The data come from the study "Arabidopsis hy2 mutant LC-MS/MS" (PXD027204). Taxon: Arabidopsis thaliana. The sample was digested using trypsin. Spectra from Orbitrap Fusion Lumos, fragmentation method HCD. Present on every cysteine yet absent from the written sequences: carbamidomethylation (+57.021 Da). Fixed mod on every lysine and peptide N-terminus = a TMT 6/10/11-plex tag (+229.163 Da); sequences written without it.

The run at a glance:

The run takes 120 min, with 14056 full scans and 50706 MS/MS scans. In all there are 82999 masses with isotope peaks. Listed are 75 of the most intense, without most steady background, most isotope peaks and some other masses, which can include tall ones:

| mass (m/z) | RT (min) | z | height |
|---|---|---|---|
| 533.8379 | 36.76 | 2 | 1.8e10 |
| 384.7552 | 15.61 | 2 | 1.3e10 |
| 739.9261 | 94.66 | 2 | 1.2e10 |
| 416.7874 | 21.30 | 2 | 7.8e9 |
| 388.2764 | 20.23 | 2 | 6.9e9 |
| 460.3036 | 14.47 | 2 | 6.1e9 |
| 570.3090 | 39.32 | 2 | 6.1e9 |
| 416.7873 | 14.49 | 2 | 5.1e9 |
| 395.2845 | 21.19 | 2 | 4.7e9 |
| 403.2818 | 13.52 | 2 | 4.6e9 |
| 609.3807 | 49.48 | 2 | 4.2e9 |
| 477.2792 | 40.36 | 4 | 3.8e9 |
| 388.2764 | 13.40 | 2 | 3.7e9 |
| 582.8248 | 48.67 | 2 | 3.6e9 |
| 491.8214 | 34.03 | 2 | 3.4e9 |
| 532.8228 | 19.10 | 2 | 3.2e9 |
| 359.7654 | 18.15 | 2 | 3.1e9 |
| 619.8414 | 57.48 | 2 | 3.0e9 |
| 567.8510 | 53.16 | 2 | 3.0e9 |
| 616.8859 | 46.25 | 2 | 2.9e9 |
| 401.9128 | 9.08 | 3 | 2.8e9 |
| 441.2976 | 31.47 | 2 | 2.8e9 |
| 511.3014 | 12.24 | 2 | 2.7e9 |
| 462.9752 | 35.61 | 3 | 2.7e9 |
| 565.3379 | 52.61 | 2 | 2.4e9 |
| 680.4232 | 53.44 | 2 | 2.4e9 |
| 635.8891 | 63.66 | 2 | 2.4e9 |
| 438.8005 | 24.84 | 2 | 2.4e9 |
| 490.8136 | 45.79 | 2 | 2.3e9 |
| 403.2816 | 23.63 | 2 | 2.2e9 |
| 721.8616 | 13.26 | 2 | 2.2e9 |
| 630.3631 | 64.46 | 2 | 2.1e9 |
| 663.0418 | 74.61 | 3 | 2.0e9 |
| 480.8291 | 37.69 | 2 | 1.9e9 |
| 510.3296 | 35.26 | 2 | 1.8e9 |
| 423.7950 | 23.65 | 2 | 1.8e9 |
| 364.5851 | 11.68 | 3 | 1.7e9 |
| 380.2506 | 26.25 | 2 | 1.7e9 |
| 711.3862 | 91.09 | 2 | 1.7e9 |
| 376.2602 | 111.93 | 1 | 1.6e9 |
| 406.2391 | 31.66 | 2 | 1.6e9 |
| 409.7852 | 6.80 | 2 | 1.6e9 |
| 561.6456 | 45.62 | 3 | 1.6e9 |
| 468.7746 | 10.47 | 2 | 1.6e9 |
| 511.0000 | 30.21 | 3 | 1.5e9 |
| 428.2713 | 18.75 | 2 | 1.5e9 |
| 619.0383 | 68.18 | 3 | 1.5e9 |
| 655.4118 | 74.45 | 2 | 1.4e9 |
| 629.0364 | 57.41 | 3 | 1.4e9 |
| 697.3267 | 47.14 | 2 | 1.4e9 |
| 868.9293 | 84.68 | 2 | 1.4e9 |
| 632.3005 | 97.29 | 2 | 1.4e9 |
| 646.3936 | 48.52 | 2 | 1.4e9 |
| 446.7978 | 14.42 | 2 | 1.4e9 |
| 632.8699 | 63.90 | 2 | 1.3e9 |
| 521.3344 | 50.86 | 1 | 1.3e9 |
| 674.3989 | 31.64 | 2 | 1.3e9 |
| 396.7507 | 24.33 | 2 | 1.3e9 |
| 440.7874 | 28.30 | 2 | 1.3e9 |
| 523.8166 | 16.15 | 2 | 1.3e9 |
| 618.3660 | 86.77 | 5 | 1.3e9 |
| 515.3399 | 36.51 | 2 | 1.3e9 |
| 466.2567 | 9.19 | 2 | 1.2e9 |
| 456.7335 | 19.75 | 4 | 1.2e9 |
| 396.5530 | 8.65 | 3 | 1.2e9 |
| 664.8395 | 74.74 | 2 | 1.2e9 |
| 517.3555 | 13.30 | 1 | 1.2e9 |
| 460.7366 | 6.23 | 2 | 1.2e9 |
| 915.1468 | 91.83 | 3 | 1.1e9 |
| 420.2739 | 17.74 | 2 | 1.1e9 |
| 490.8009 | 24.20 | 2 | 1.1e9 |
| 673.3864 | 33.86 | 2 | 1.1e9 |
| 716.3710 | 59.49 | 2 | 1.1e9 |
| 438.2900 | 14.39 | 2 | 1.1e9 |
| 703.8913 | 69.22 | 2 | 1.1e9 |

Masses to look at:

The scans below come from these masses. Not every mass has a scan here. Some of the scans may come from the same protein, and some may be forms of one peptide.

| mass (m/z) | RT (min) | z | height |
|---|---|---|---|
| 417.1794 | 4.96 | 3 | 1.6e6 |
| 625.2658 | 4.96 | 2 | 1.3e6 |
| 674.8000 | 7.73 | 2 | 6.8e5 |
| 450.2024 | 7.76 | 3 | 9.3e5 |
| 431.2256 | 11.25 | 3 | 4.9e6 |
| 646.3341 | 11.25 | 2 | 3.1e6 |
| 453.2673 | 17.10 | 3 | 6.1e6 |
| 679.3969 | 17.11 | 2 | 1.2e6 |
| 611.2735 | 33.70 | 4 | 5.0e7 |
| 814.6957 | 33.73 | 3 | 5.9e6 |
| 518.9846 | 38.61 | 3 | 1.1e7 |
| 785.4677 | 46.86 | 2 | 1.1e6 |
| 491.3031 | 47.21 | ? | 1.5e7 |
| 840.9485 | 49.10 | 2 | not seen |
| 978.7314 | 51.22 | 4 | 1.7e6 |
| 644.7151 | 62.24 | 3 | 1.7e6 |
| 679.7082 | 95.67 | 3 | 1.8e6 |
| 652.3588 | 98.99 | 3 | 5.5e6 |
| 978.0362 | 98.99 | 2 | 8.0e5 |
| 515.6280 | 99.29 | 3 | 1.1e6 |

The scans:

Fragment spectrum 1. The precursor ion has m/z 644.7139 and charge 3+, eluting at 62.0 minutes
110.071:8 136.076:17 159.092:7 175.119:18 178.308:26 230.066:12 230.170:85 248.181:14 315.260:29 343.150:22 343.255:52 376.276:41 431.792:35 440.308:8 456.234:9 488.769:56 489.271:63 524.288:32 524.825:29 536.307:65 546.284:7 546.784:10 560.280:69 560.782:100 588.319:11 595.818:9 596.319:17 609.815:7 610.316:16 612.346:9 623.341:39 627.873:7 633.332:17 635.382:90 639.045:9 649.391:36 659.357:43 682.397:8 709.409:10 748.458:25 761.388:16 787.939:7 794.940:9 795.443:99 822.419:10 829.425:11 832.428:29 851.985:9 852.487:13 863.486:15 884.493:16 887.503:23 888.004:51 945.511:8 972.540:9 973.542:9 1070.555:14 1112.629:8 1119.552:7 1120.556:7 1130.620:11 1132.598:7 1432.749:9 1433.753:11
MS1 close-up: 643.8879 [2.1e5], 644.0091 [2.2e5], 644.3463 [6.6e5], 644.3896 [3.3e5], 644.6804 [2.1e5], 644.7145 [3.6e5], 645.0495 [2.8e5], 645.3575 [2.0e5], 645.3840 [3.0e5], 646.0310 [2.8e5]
Labelled peaks: 230.170: cleaved tag; 315.260: a1; 343.255: b1; 376.276: y1; 431.792: y3^2; 440.308: b2; 524.825: y5^2; 639.045: prec-NH3^3; 659.357: int(DADK); 682.397: y8^2; 795.443: y10^2; 884.493: b6; 1070.555: b8
Peptide call: LPELSDADKEK - near certain, 99%

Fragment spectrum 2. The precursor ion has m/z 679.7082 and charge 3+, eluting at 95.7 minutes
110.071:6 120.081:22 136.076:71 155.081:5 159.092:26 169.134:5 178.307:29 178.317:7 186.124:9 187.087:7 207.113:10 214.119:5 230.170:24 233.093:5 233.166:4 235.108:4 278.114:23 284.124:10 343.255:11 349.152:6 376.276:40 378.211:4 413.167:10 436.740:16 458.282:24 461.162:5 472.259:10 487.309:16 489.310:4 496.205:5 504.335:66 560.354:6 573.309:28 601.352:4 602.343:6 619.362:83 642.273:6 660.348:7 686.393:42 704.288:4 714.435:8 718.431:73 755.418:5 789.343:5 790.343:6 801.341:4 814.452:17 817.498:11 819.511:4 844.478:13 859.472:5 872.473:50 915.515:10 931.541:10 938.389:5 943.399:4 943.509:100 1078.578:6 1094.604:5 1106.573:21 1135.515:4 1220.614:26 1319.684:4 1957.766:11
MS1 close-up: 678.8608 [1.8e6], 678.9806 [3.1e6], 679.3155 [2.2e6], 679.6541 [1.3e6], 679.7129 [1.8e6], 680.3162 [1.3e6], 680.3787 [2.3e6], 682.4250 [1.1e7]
Labelled peaks: 136.076: Imm-Y; 159.092: Imm-W; 186.124: int(NV-CO); 207.113: int(AY-CO); 214.119: int(NV); 230.170: cleaved tag; 235.108: int(AY); 278.114: int(YN); 343.255: b1; 349.152: int(AYN); 376.276: y1; 458.282: b2; 487.309: y2-NH3; 504.335: y2; 573.309: b3; 601.352: y3-H2O; 619.362: y3; 686.393: b4; 718.431: y4; 817.498: y5; 844.478: a5; 872.473: b5; 915.515: a6; 931.541: y6; 943.509: b6; 1078.578: a7; 1094.604: y7; 1106.573: b7; 1220.614: b8; 1319.684: b9
Peptide call: LN[Deamidated]DLWAYNVVDQK - near certain, 99%

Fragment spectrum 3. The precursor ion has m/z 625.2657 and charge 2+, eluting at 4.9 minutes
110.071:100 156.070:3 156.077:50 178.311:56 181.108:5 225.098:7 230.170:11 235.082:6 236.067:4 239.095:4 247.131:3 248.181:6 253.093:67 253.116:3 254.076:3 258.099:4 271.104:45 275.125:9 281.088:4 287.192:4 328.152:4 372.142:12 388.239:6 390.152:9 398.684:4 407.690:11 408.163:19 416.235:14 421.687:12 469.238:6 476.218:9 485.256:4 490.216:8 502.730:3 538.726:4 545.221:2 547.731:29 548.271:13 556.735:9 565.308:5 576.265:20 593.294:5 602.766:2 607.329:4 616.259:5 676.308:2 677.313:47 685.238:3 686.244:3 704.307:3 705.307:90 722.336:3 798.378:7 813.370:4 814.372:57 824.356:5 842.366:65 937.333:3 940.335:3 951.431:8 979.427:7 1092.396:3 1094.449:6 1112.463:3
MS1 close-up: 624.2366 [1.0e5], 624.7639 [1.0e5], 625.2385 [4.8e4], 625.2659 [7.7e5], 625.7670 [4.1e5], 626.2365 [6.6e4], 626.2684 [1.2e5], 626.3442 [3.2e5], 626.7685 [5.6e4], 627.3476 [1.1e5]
Labelled peaks: 110.071: Imm-H; 156.077: y1; 230.170: cleaved tag; 247.131: int(HH-CO); 253.093: y2-H2O; 271.104: y2; 275.125: int(HH); 287.192: b1; 388.239: a2; 390.152: y3-H2O; 408.163: y3; 416.235: b2; 421.687: b5^2; 490.216: b6^2; 538.726: b7-H2O^2; 545.221: y4; 547.731: b7^2; 548.271: a3; 576.265: b3; 616.259: prec-H2O^2; 677.313: a4; 705.307: b4; 814.372: a5; 824.356: b5-H2O; 842.366: b5; 951.431: a6; 979.427: b6; 1094.449: b7
Peptide call: GECEHHDH - near certain, 99%

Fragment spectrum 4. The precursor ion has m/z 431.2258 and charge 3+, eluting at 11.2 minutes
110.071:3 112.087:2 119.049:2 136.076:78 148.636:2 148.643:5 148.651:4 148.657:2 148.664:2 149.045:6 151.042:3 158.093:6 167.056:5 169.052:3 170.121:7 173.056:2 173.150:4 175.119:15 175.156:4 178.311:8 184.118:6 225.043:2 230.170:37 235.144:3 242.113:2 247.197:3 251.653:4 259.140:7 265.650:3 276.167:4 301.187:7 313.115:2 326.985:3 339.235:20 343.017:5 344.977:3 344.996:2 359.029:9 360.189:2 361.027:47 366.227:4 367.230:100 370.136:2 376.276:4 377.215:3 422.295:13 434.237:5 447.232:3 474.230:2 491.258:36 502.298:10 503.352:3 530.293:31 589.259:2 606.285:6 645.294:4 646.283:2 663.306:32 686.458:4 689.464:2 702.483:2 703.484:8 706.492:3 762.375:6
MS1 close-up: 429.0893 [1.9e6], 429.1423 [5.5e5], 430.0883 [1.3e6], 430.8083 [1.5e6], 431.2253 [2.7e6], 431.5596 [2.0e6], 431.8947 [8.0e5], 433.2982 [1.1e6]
Labelled peaks: 110.071: Imm-H; 112.087: Imm-R-NH3; 136.076: Imm-Y; 158.093: y1-NH3; 173.056: int(GD); 175.119: y1; 184.118: b1^2; 230.170: cleaved tag; 259.140: y2-NH3; 265.650: b2^2; 276.167: y2; 339.235: a1; 360.189: y3-NH3; 367.230: b1; 377.215: y3; 434.237: y4; 474.230: y5-NH3; 491.258: y5; 502.298: a2; 530.293: b2; 589.259: y6-NH3; 606.285: y6; 645.294: y7-H2O; 646.283: y7-NH3; 663.306: y7; 762.375: y8
Peptide call: HYVGDGGTTR - near certain, 99%

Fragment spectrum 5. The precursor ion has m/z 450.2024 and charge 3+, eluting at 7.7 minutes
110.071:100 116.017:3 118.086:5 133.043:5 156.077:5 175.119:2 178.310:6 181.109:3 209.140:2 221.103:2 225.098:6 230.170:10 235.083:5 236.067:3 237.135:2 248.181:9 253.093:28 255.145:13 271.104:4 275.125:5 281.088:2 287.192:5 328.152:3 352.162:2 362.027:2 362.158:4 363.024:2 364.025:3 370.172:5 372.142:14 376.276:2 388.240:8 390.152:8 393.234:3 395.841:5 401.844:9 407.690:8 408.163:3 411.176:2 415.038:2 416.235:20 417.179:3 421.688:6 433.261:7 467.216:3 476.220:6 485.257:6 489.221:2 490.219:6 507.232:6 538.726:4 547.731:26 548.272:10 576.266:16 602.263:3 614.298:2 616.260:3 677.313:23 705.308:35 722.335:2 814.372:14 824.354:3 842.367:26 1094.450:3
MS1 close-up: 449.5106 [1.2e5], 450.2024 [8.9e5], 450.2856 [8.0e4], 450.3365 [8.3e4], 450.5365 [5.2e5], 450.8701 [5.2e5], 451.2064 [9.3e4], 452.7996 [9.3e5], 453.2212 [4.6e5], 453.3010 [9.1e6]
Relative to scan 3, this peptide measures about 99.07 Da heavier. Recurring here: scan 3's b2, b3, b4, b5, b5^2, b6^2, b7 and b7^2. Moved by the same mass: scan 3's y1 to 255.145 (y2 here), y2 to 370.172 (y3 here), y3 to 507.232 (y4 here).
Labelled peaks: 110.071: Imm-H; 118.086: y1; 133.043: Imm-C(cam); 225.098: int(HD-CO); 230.170: cleaved tag; 237.135: y2-H2O; 253.093: int(HD); 255.145: y2; 275.125: int(HH); 287.192: b1; 352.162: y3-H2O; 370.172: y3; 388.240: a2; 390.152: int(HHD); 416.235: b2; 421.688: b5^2; 489.221: y4-H2O; 490.219: b6^2; 507.232: y4; 538.726: b7-H2O^2; 547.731: b7^2; 548.272: a3; 576.266: b3; 616.260: b8^2; 677.313: a4; 705.308: b4; 814.372: a5; 824.354: b5-H2O; 842.367: b5; 1094.450: b7
Peptide call: GECEHHDHV - near certain, 99%

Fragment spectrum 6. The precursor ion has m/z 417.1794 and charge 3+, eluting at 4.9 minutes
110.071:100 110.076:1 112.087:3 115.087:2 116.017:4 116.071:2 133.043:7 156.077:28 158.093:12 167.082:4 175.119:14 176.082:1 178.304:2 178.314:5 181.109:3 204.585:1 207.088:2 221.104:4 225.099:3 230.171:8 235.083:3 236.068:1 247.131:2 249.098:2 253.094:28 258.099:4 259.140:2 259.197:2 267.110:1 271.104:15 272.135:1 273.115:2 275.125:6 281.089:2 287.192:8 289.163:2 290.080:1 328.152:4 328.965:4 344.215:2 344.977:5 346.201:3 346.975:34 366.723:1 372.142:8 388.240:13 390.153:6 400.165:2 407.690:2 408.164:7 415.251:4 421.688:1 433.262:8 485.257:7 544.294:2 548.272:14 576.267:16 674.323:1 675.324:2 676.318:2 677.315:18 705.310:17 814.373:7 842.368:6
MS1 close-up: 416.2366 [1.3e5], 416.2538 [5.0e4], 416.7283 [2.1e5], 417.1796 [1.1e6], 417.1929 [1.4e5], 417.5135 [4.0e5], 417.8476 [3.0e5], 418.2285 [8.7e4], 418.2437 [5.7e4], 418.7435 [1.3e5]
Same neutral mass as scan 3, in a different charge state and at about the same time. Recurring here: that scan's b1, b3, b4, b5, b5^2, y1, y2 and y3.
Labelled peaks: 110.071: Imm-H; 133.043: Imm-C(cam); 156.077: y1; 204.585: y3^2; 230.171: cleaved tag; 247.131: int(HH-CO); 249.098: int(EH-H2O); 253.094: y2-H2O; 259.197: a1; 267.110: int(EH); 271.104: y2; 273.115: y4^2; 275.125: int(HH); 287.192: b1; 290.080: int(EC); 388.240: a2; 390.153: y3-H2O; 408.164: y3; 421.688: b5^2; 548.272: a3; 576.267: b3; 677.315: a4; 705.310: b4; 814.373: a5; 842.368: b5
Peptide call: GECEHHDH - near certain, 99%

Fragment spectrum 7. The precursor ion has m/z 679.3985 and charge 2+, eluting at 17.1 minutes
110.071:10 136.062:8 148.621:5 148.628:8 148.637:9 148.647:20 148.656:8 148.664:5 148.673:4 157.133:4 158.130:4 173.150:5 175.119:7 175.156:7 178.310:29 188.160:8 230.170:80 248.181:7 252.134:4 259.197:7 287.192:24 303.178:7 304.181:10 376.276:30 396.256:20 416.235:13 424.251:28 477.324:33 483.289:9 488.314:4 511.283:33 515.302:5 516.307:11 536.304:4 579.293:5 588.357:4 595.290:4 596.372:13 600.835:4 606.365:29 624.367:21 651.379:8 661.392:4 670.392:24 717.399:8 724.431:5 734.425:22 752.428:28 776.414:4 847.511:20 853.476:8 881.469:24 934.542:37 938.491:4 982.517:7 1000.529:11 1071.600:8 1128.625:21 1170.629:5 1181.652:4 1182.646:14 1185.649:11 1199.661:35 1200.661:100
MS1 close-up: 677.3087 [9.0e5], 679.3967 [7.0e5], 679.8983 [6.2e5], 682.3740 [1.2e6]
Labelled peaks: 110.071: Imm-H; 230.170: cleaved tag; 259.197: a1; 287.192: b1; 376.276: y1; 396.256: a2; 424.251: b2; 477.324: y2; 483.289: a3; 511.283: b3; 536.304: y7^2; 588.357: y3-H2O; 596.372: a4; 606.365: y3; 624.367: b4; 670.392: prec-H2O^2; 717.399: y4-NH3; 724.431: a5; 734.425: y4; 752.428: b5; 847.511: y5; 853.476: a6; 881.469: b6; 934.542: y6; 982.517: b7; 1071.600: y7
Peptide call: GHSLQETK - near certain, 99%

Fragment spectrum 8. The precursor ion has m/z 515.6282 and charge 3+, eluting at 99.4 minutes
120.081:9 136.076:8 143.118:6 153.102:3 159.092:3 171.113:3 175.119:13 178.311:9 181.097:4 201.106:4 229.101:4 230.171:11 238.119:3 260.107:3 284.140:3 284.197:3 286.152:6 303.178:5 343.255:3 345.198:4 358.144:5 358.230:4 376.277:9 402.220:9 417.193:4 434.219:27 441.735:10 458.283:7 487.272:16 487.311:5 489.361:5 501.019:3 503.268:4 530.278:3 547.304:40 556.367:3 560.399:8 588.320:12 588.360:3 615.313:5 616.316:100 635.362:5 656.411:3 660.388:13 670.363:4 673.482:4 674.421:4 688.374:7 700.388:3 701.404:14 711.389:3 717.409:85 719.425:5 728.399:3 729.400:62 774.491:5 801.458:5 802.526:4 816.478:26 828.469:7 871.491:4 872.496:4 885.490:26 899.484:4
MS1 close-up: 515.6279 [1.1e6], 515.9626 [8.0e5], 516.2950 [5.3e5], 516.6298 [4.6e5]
Labelled peaks: 143.118: int(GI-CO); 171.113: int(GI); 175.119: y1; 230.171: cleaved tag; 260.107: int(MQ); 284.197: int(GIL); 286.152: y2-NH3; 303.178: y2; 358.230: b2; 417.193: y3-NH3; 434.219: y3; 487.272: b3; 530.278: y4-NH3; 547.304: y4; 588.320: a4; 616.316: b4; 660.388: y5; 700.388: y6-NH3; 701.404: a5; 711.389: b5-H2O; 717.409: y6; 729.400: b5; 816.478: y7; 828.469: b6; 885.490: b7
Peptide call: GAEEIVGILMQR - near certain, 99%

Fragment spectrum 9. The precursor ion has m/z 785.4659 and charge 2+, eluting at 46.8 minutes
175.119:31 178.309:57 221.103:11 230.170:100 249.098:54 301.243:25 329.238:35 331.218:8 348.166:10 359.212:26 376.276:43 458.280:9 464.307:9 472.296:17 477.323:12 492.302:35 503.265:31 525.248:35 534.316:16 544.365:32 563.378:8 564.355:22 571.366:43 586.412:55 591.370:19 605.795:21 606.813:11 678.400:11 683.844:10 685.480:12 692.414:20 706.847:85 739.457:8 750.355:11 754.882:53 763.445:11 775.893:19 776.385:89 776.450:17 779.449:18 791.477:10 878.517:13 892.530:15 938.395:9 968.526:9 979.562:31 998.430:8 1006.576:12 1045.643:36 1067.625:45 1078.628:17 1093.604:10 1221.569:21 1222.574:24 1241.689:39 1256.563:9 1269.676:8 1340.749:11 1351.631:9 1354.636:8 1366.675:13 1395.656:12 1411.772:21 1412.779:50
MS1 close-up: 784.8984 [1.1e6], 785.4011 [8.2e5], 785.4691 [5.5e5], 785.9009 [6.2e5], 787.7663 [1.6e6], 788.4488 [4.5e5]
Labelled peaks: 230.170: cleaved tag; 301.243: a1; 329.238: b1; 376.276: y1; 464.307: a2; 477.323: y2; 492.302: b2; 563.378: a3; 564.355: y3; 591.370: b3; 678.400: b4; 692.414: y4; 779.449: b5; 791.477: y5; 878.517: b6; 892.530: y6; 979.562: y7; 1006.576: b7; 1078.628: y8; 1093.604: b8; 1241.689: y9
Peptide call: VYVSTVQSTK - near certain, 99%

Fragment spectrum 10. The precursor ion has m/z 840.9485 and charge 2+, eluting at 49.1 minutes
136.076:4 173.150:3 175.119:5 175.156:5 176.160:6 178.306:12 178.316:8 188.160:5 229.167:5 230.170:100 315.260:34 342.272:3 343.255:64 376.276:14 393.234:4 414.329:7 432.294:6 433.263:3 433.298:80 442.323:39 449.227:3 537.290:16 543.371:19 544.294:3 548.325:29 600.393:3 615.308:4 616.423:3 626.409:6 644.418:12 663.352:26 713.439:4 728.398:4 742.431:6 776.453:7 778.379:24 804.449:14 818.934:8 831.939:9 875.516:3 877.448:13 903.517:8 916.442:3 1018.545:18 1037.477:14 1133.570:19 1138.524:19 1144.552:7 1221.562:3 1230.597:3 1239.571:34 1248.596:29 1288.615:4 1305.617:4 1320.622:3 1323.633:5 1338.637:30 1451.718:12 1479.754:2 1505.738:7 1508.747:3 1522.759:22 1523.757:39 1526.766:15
Labelled peaks: 230.170: cleaved tag; 315.260: a1; 343.255: b1; 376.276: y1; 414.329: a2; 433.298: y2; 442.323: b2; 543.371: b3; 548.325: y3; 616.423: a4; 626.409: b4-H2O; 644.418: b4; 663.352: y4; 776.453: a5; 778.379: y5; 804.449: b5; 831.939: prec-H2O^2; 877.448: y6; 903.517: b6; 1018.545: b7; 1037.477: y7; 1133.570: b8; 1138.524: y8; 1221.562: y9-H2O; 1230.597: b9-H2O; 1239.571: y9; 1248.596: b9; 1305.617: b10; 1320.622: y10-H2O; 1338.637: y10
Peptide call: IVTTCVDDN[Deamidated]GK - near certain, 99%

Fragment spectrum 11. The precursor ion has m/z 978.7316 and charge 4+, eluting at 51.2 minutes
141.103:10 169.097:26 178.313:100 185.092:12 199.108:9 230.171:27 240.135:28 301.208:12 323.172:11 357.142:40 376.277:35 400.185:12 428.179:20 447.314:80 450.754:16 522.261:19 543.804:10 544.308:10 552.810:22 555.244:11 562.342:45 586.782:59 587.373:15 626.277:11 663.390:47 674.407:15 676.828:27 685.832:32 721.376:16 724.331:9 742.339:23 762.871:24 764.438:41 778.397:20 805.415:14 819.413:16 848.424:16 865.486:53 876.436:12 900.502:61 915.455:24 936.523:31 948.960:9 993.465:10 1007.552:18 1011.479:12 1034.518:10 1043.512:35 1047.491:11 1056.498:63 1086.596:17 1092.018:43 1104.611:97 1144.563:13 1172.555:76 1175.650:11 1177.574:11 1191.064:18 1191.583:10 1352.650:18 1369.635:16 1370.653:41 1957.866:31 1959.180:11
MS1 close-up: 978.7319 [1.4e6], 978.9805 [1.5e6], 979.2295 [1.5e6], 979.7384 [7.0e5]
Labelled peaks: 141.103: int(AP-CO); 169.097: int(AP); 185.092: int(PS); 199.108: int(PT); 230.171: cleaved tag; 240.135: int(APA); 301.208: b1; 357.142: int(PSGD); 376.277: y1; 428.179: int(PSGDA); 447.314: y2; 522.261: b8^2; 543.804: y9-H2O^2; 544.308: y9-H2O^2+i; 552.810: y9^2; 555.244: int(PTPSGD); 562.342: y3; 586.782: b9^2; 663.390: y4; 676.828: b11-H2O^2; 685.832: b11^2; 721.376: b5; 762.871: b13^2; 764.438: y5; 778.397: b6; 819.413: b14^2; 865.486: y6; 876.436: b16^2; 915.455: b7; 936.523: y7; 1007.552: y8; 1043.512: b8; 1047.491: b20-H2O^2; 1056.498: b20^2; 1086.596: y9-H2O; 1092.018: b21^2; 1104.611: y9; 1144.563: a9; 1172.555: b9; 1175.650: y10; 1191.064: b23^2; 1352.650: b11-H2O; 1370.653: b11
Peptide call: AYGAEGHQEPTPGLGGGSTDAPTPSGDAPAATTTDAK - near certain, 99%
Another precursor seems to contribute: EVESSSSVADSSSSSSSGFPESPNK, 3+, precursor 978.47. Ions: 587.373: y3; 674.407: y4; 848.424: b6; 900.502: y6; 1034.518: b8

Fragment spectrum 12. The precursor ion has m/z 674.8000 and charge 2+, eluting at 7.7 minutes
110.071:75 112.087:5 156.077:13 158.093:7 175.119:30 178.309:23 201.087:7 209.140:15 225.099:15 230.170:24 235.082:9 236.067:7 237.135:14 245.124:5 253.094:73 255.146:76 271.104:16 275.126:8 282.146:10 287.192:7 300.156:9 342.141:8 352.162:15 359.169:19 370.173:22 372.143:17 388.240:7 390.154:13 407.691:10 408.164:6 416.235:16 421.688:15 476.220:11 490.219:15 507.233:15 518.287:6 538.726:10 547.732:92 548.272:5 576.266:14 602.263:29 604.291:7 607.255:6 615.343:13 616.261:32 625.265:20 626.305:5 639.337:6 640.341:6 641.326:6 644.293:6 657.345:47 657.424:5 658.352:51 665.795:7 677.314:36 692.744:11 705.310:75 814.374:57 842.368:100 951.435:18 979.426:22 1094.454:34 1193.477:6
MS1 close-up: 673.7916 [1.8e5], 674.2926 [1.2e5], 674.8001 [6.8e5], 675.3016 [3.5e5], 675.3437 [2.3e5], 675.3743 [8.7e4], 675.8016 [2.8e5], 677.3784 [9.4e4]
Same neutral mass as scan 5, at another charge and at about the same time. Recurring here: that scan's b5^2, b6^2, b7, b7^2, b8^2, y2, y3 and y4.
Labelled peaks: 110.071: Imm-H; 225.099: int(HD-CO); 230.170: cleaved tag; 237.135: y2-H2O; 253.094: int(HD); 255.146: y2; 275.126: int(HH); 287.192: b1; 352.162: y3-H2O; 370.173: y3; 388.240: a2; 390.154: int(HHD); 416.235: b2; 421.688: b5^2; 490.219: b6^2; 507.233: y4; 538.726: b7-H2O^2; 547.732: b7^2; 548.272: a3; 576.266: b3; 607.255: b8-H2O^2; 616.261: b8^2; 644.293: y5; 665.795: prec-H2O^2; 677.314: a4; 705.310: b4; 814.374: a5; 842.368: b5; 951.435: a6; 979.426: b6; 1094.454: b7
Peptide call: GECEHHDHV - near certain, 99%

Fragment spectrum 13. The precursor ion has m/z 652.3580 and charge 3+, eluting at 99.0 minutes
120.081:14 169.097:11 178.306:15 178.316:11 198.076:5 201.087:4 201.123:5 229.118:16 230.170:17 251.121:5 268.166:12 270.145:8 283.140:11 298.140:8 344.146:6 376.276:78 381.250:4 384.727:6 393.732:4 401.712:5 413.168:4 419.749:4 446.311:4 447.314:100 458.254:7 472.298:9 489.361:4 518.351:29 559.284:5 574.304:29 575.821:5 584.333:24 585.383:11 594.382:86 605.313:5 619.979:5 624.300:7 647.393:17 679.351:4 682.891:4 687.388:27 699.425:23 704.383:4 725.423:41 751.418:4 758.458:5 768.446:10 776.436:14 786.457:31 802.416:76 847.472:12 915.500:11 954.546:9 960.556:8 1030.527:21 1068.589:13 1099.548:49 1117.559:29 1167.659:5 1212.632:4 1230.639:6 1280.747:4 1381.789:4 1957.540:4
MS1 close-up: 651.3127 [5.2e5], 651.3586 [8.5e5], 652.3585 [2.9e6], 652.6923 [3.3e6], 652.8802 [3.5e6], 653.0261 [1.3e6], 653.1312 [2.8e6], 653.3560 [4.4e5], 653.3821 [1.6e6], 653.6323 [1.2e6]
Labelled peaks: 120.081: Imm-F; 201.123: int(SL); 229.118: int(ID); 230.170: cleaved tag; 344.146: int(DLD); 376.276: y1; 447.314: y2; 574.304: b3; 594.382: y3; 687.388: b4; 725.423: y4; 802.416: b5; 915.500: b6; 1030.527: b7; 1099.548: b8-H2O; 1117.559: b8; 1212.632: b9-H2O; 1230.639: b9
Peptide call: NTEIDLDSLMFAK - near certain, 99%
Another precursor seems to contribute: ELINSPANVLTPAVLAEEAAK, 4+, precursor 652.88. Ions: 472.298: b2; 518.351: y3; 585.383: b3; 647.393: y4; 699.425: b4; 776.436: y5; 786.457: b5; 847.472: y6; 954.546: b7; 960.556: y7; 1068.589: b8; 1167.659: b9; 1280.747: b10; 1381.789: b11

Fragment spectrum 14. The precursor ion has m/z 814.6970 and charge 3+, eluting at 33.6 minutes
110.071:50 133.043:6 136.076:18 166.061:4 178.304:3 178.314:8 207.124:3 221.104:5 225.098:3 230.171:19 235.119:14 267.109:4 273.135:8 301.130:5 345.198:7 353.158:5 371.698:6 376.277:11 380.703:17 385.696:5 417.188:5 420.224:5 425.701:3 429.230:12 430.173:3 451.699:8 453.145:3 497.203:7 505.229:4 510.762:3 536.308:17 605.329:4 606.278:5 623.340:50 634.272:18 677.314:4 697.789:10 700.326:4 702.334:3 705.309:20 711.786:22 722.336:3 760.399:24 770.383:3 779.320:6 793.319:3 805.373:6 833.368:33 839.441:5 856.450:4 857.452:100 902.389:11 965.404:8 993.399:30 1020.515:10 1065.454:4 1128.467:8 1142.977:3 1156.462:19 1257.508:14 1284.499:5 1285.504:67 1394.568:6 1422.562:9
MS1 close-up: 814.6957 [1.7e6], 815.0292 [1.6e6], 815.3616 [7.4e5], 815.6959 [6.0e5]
Labelled peaks: 110.071: Imm-H; 133.043: Imm-C(cam); 136.076: Imm-Y; 207.124: int(PH-CO); 225.098: int(HS); 230.171: cleaved tag; 235.119: int(PH); 267.109: int(EH); 273.135: int(HY-CO); 301.130: int(HY); 345.198: b1; 371.698: y4-H2O^2; 376.277: y1; 380.703: y4^2; 420.224: y5-H2O^2; 429.230: y5^2; 430.173: int(YEH); 453.145: int(CYE); 505.229: b2; 510.762: y6^2; 536.308: y2; 605.329: y3-H2O; 606.278: a3; 623.340: y3; 634.272: b3; 677.314: a4; 705.309: b4; 711.786: b9^2; 760.399: y4; 793.319: b10^2; 805.373: a5; 833.368: b5; 839.441: y5-H2O; 857.452: y5; 965.404: a6; 993.399: b6; 1020.515: y6; 1128.467: a7; 1156.462: b7; 1257.508: a8; 1285.504: b8; 1394.568: a9; 1422.562: b9
Peptide call: DCEAQCYEHYPHSCK - near certain, 99%

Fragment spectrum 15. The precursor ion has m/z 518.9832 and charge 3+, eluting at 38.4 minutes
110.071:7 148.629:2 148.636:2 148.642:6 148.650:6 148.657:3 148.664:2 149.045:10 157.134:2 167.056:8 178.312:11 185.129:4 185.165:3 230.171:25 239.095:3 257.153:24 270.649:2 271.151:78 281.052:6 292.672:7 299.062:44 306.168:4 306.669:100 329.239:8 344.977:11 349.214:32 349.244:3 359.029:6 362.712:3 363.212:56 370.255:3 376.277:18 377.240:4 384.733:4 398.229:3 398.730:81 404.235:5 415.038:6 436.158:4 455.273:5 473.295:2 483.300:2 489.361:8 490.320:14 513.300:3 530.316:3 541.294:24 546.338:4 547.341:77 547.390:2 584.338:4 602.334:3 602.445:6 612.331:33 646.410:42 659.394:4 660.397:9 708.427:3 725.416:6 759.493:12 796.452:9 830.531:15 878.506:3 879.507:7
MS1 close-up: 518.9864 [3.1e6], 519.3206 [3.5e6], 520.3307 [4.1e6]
Labelled peaks: 110.071: Imm-H; 157.134: int(AI-CO); 185.129: int(AI); 230.171: cleaved tag; 271.151: b3^2; 306.669: b4^2; 363.212: b5^2; 376.277: y1; 398.730: b6^2; 404.235: b2; 455.273: b7^2; 473.295: y2-NH3; 490.320: y2; 530.316: y3-NH3; 541.294: b3; 547.341: y3; 584.338: a4; 612.331: b4; 646.410: y4; 725.416: b5; 759.493: y5; 796.452: b6; 830.531: y6
Peptide call: SSHAIALVGNK - near certain, 99%

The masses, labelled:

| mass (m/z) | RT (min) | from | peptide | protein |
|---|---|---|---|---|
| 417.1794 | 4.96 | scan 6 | GECEHHDH | At3g05730 |
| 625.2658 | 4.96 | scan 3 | GECEHHDH | At3g05730 |
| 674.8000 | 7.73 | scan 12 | GECEHHDHV | At3g05730 |
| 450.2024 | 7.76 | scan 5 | GECEHHDHV | At3g05730 |
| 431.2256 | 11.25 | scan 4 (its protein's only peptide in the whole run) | HYVGDGGTTR | BGLC3 (rests on one peptide) |
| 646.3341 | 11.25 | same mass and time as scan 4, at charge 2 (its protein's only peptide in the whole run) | HYVGDGGTTR | BGLC3 (rests on one peptide) |
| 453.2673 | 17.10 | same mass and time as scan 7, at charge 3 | GHSLQETK | hypothetical protein (A0A7G2EXT7) |
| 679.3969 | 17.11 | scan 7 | GHSLQETK | hypothetical protein (A0A7G2EXT7) |
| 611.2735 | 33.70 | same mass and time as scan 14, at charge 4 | DCEAQCYEHYPHSCK | At3g05730 |
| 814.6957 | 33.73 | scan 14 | DCEAQCYEHYPHSCK | At3g05730 |
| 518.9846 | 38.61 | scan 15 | SSHAIALVGNK | thiohydroximate-O-sulfate sulfate/sulfur-lyase (nitrile-forming) (A0A7G2EIY8) |
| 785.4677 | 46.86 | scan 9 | VYVSTVQSTK | GGH2 |
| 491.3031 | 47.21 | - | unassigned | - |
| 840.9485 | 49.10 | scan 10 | IVTTCVDDN[Deamidated]GK | GGH2 |
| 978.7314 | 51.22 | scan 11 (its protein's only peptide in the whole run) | AYGAEGHQEPTPGLGGGSTDAPTPSGDAPAATTTDAK | hypothetical protein (A0A7G2E8B7) (rests on one peptide) |
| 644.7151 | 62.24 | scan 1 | LPELSDADKEK | hypothetical protein (A0A7G2EXT7) |
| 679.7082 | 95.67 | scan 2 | LN[Deamidated]DLWAYNVVDQK | thiohydroximate-O-sulfate sulfate/sulfur-lyase (nitrile-forming) (A0A7G2EIY8) |
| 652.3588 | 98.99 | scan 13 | NTEIDLDSLMFAK | hypothetical protein (A0A7G2EXT7) |
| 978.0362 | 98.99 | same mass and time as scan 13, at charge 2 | NTEIDLDSLMFAK | hypothetical protein (A0A7G2EXT7) |
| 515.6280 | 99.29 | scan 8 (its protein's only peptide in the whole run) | GAEEIVGILMQR | ASY2 (rests on one peptide) |

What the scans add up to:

- Scans 1, 7 and 13: 3 peptides of hypothetical protein (AT9943_LOCUS15764, A0A7G2EXT7). These scans cover residues 225-248 and 418-425 of its 1109 residues.
- Scans 2 and 15: 2 peptides of thiohydroximate-O-sulfate sulfate/sulfur-lyase (nitrile-forming) (AT9943_LOCUS10409, A0A7G2EIY8). These scans cover residues 24-34 and 150-162 of its 329 residues.
- Scans 3, 5, 6, 12 and 14: 3 peptides of Defensin-like protein 205 (At3g05730, Q9M9M3). These scans cover residues 48-71 of its 86 residues.
- Scans 9 and 10: 2 peptides of Gamma-glutamyl hydrolase 2 (GGH2, O65355). These scans cover residues 239-259 of its 347 residues.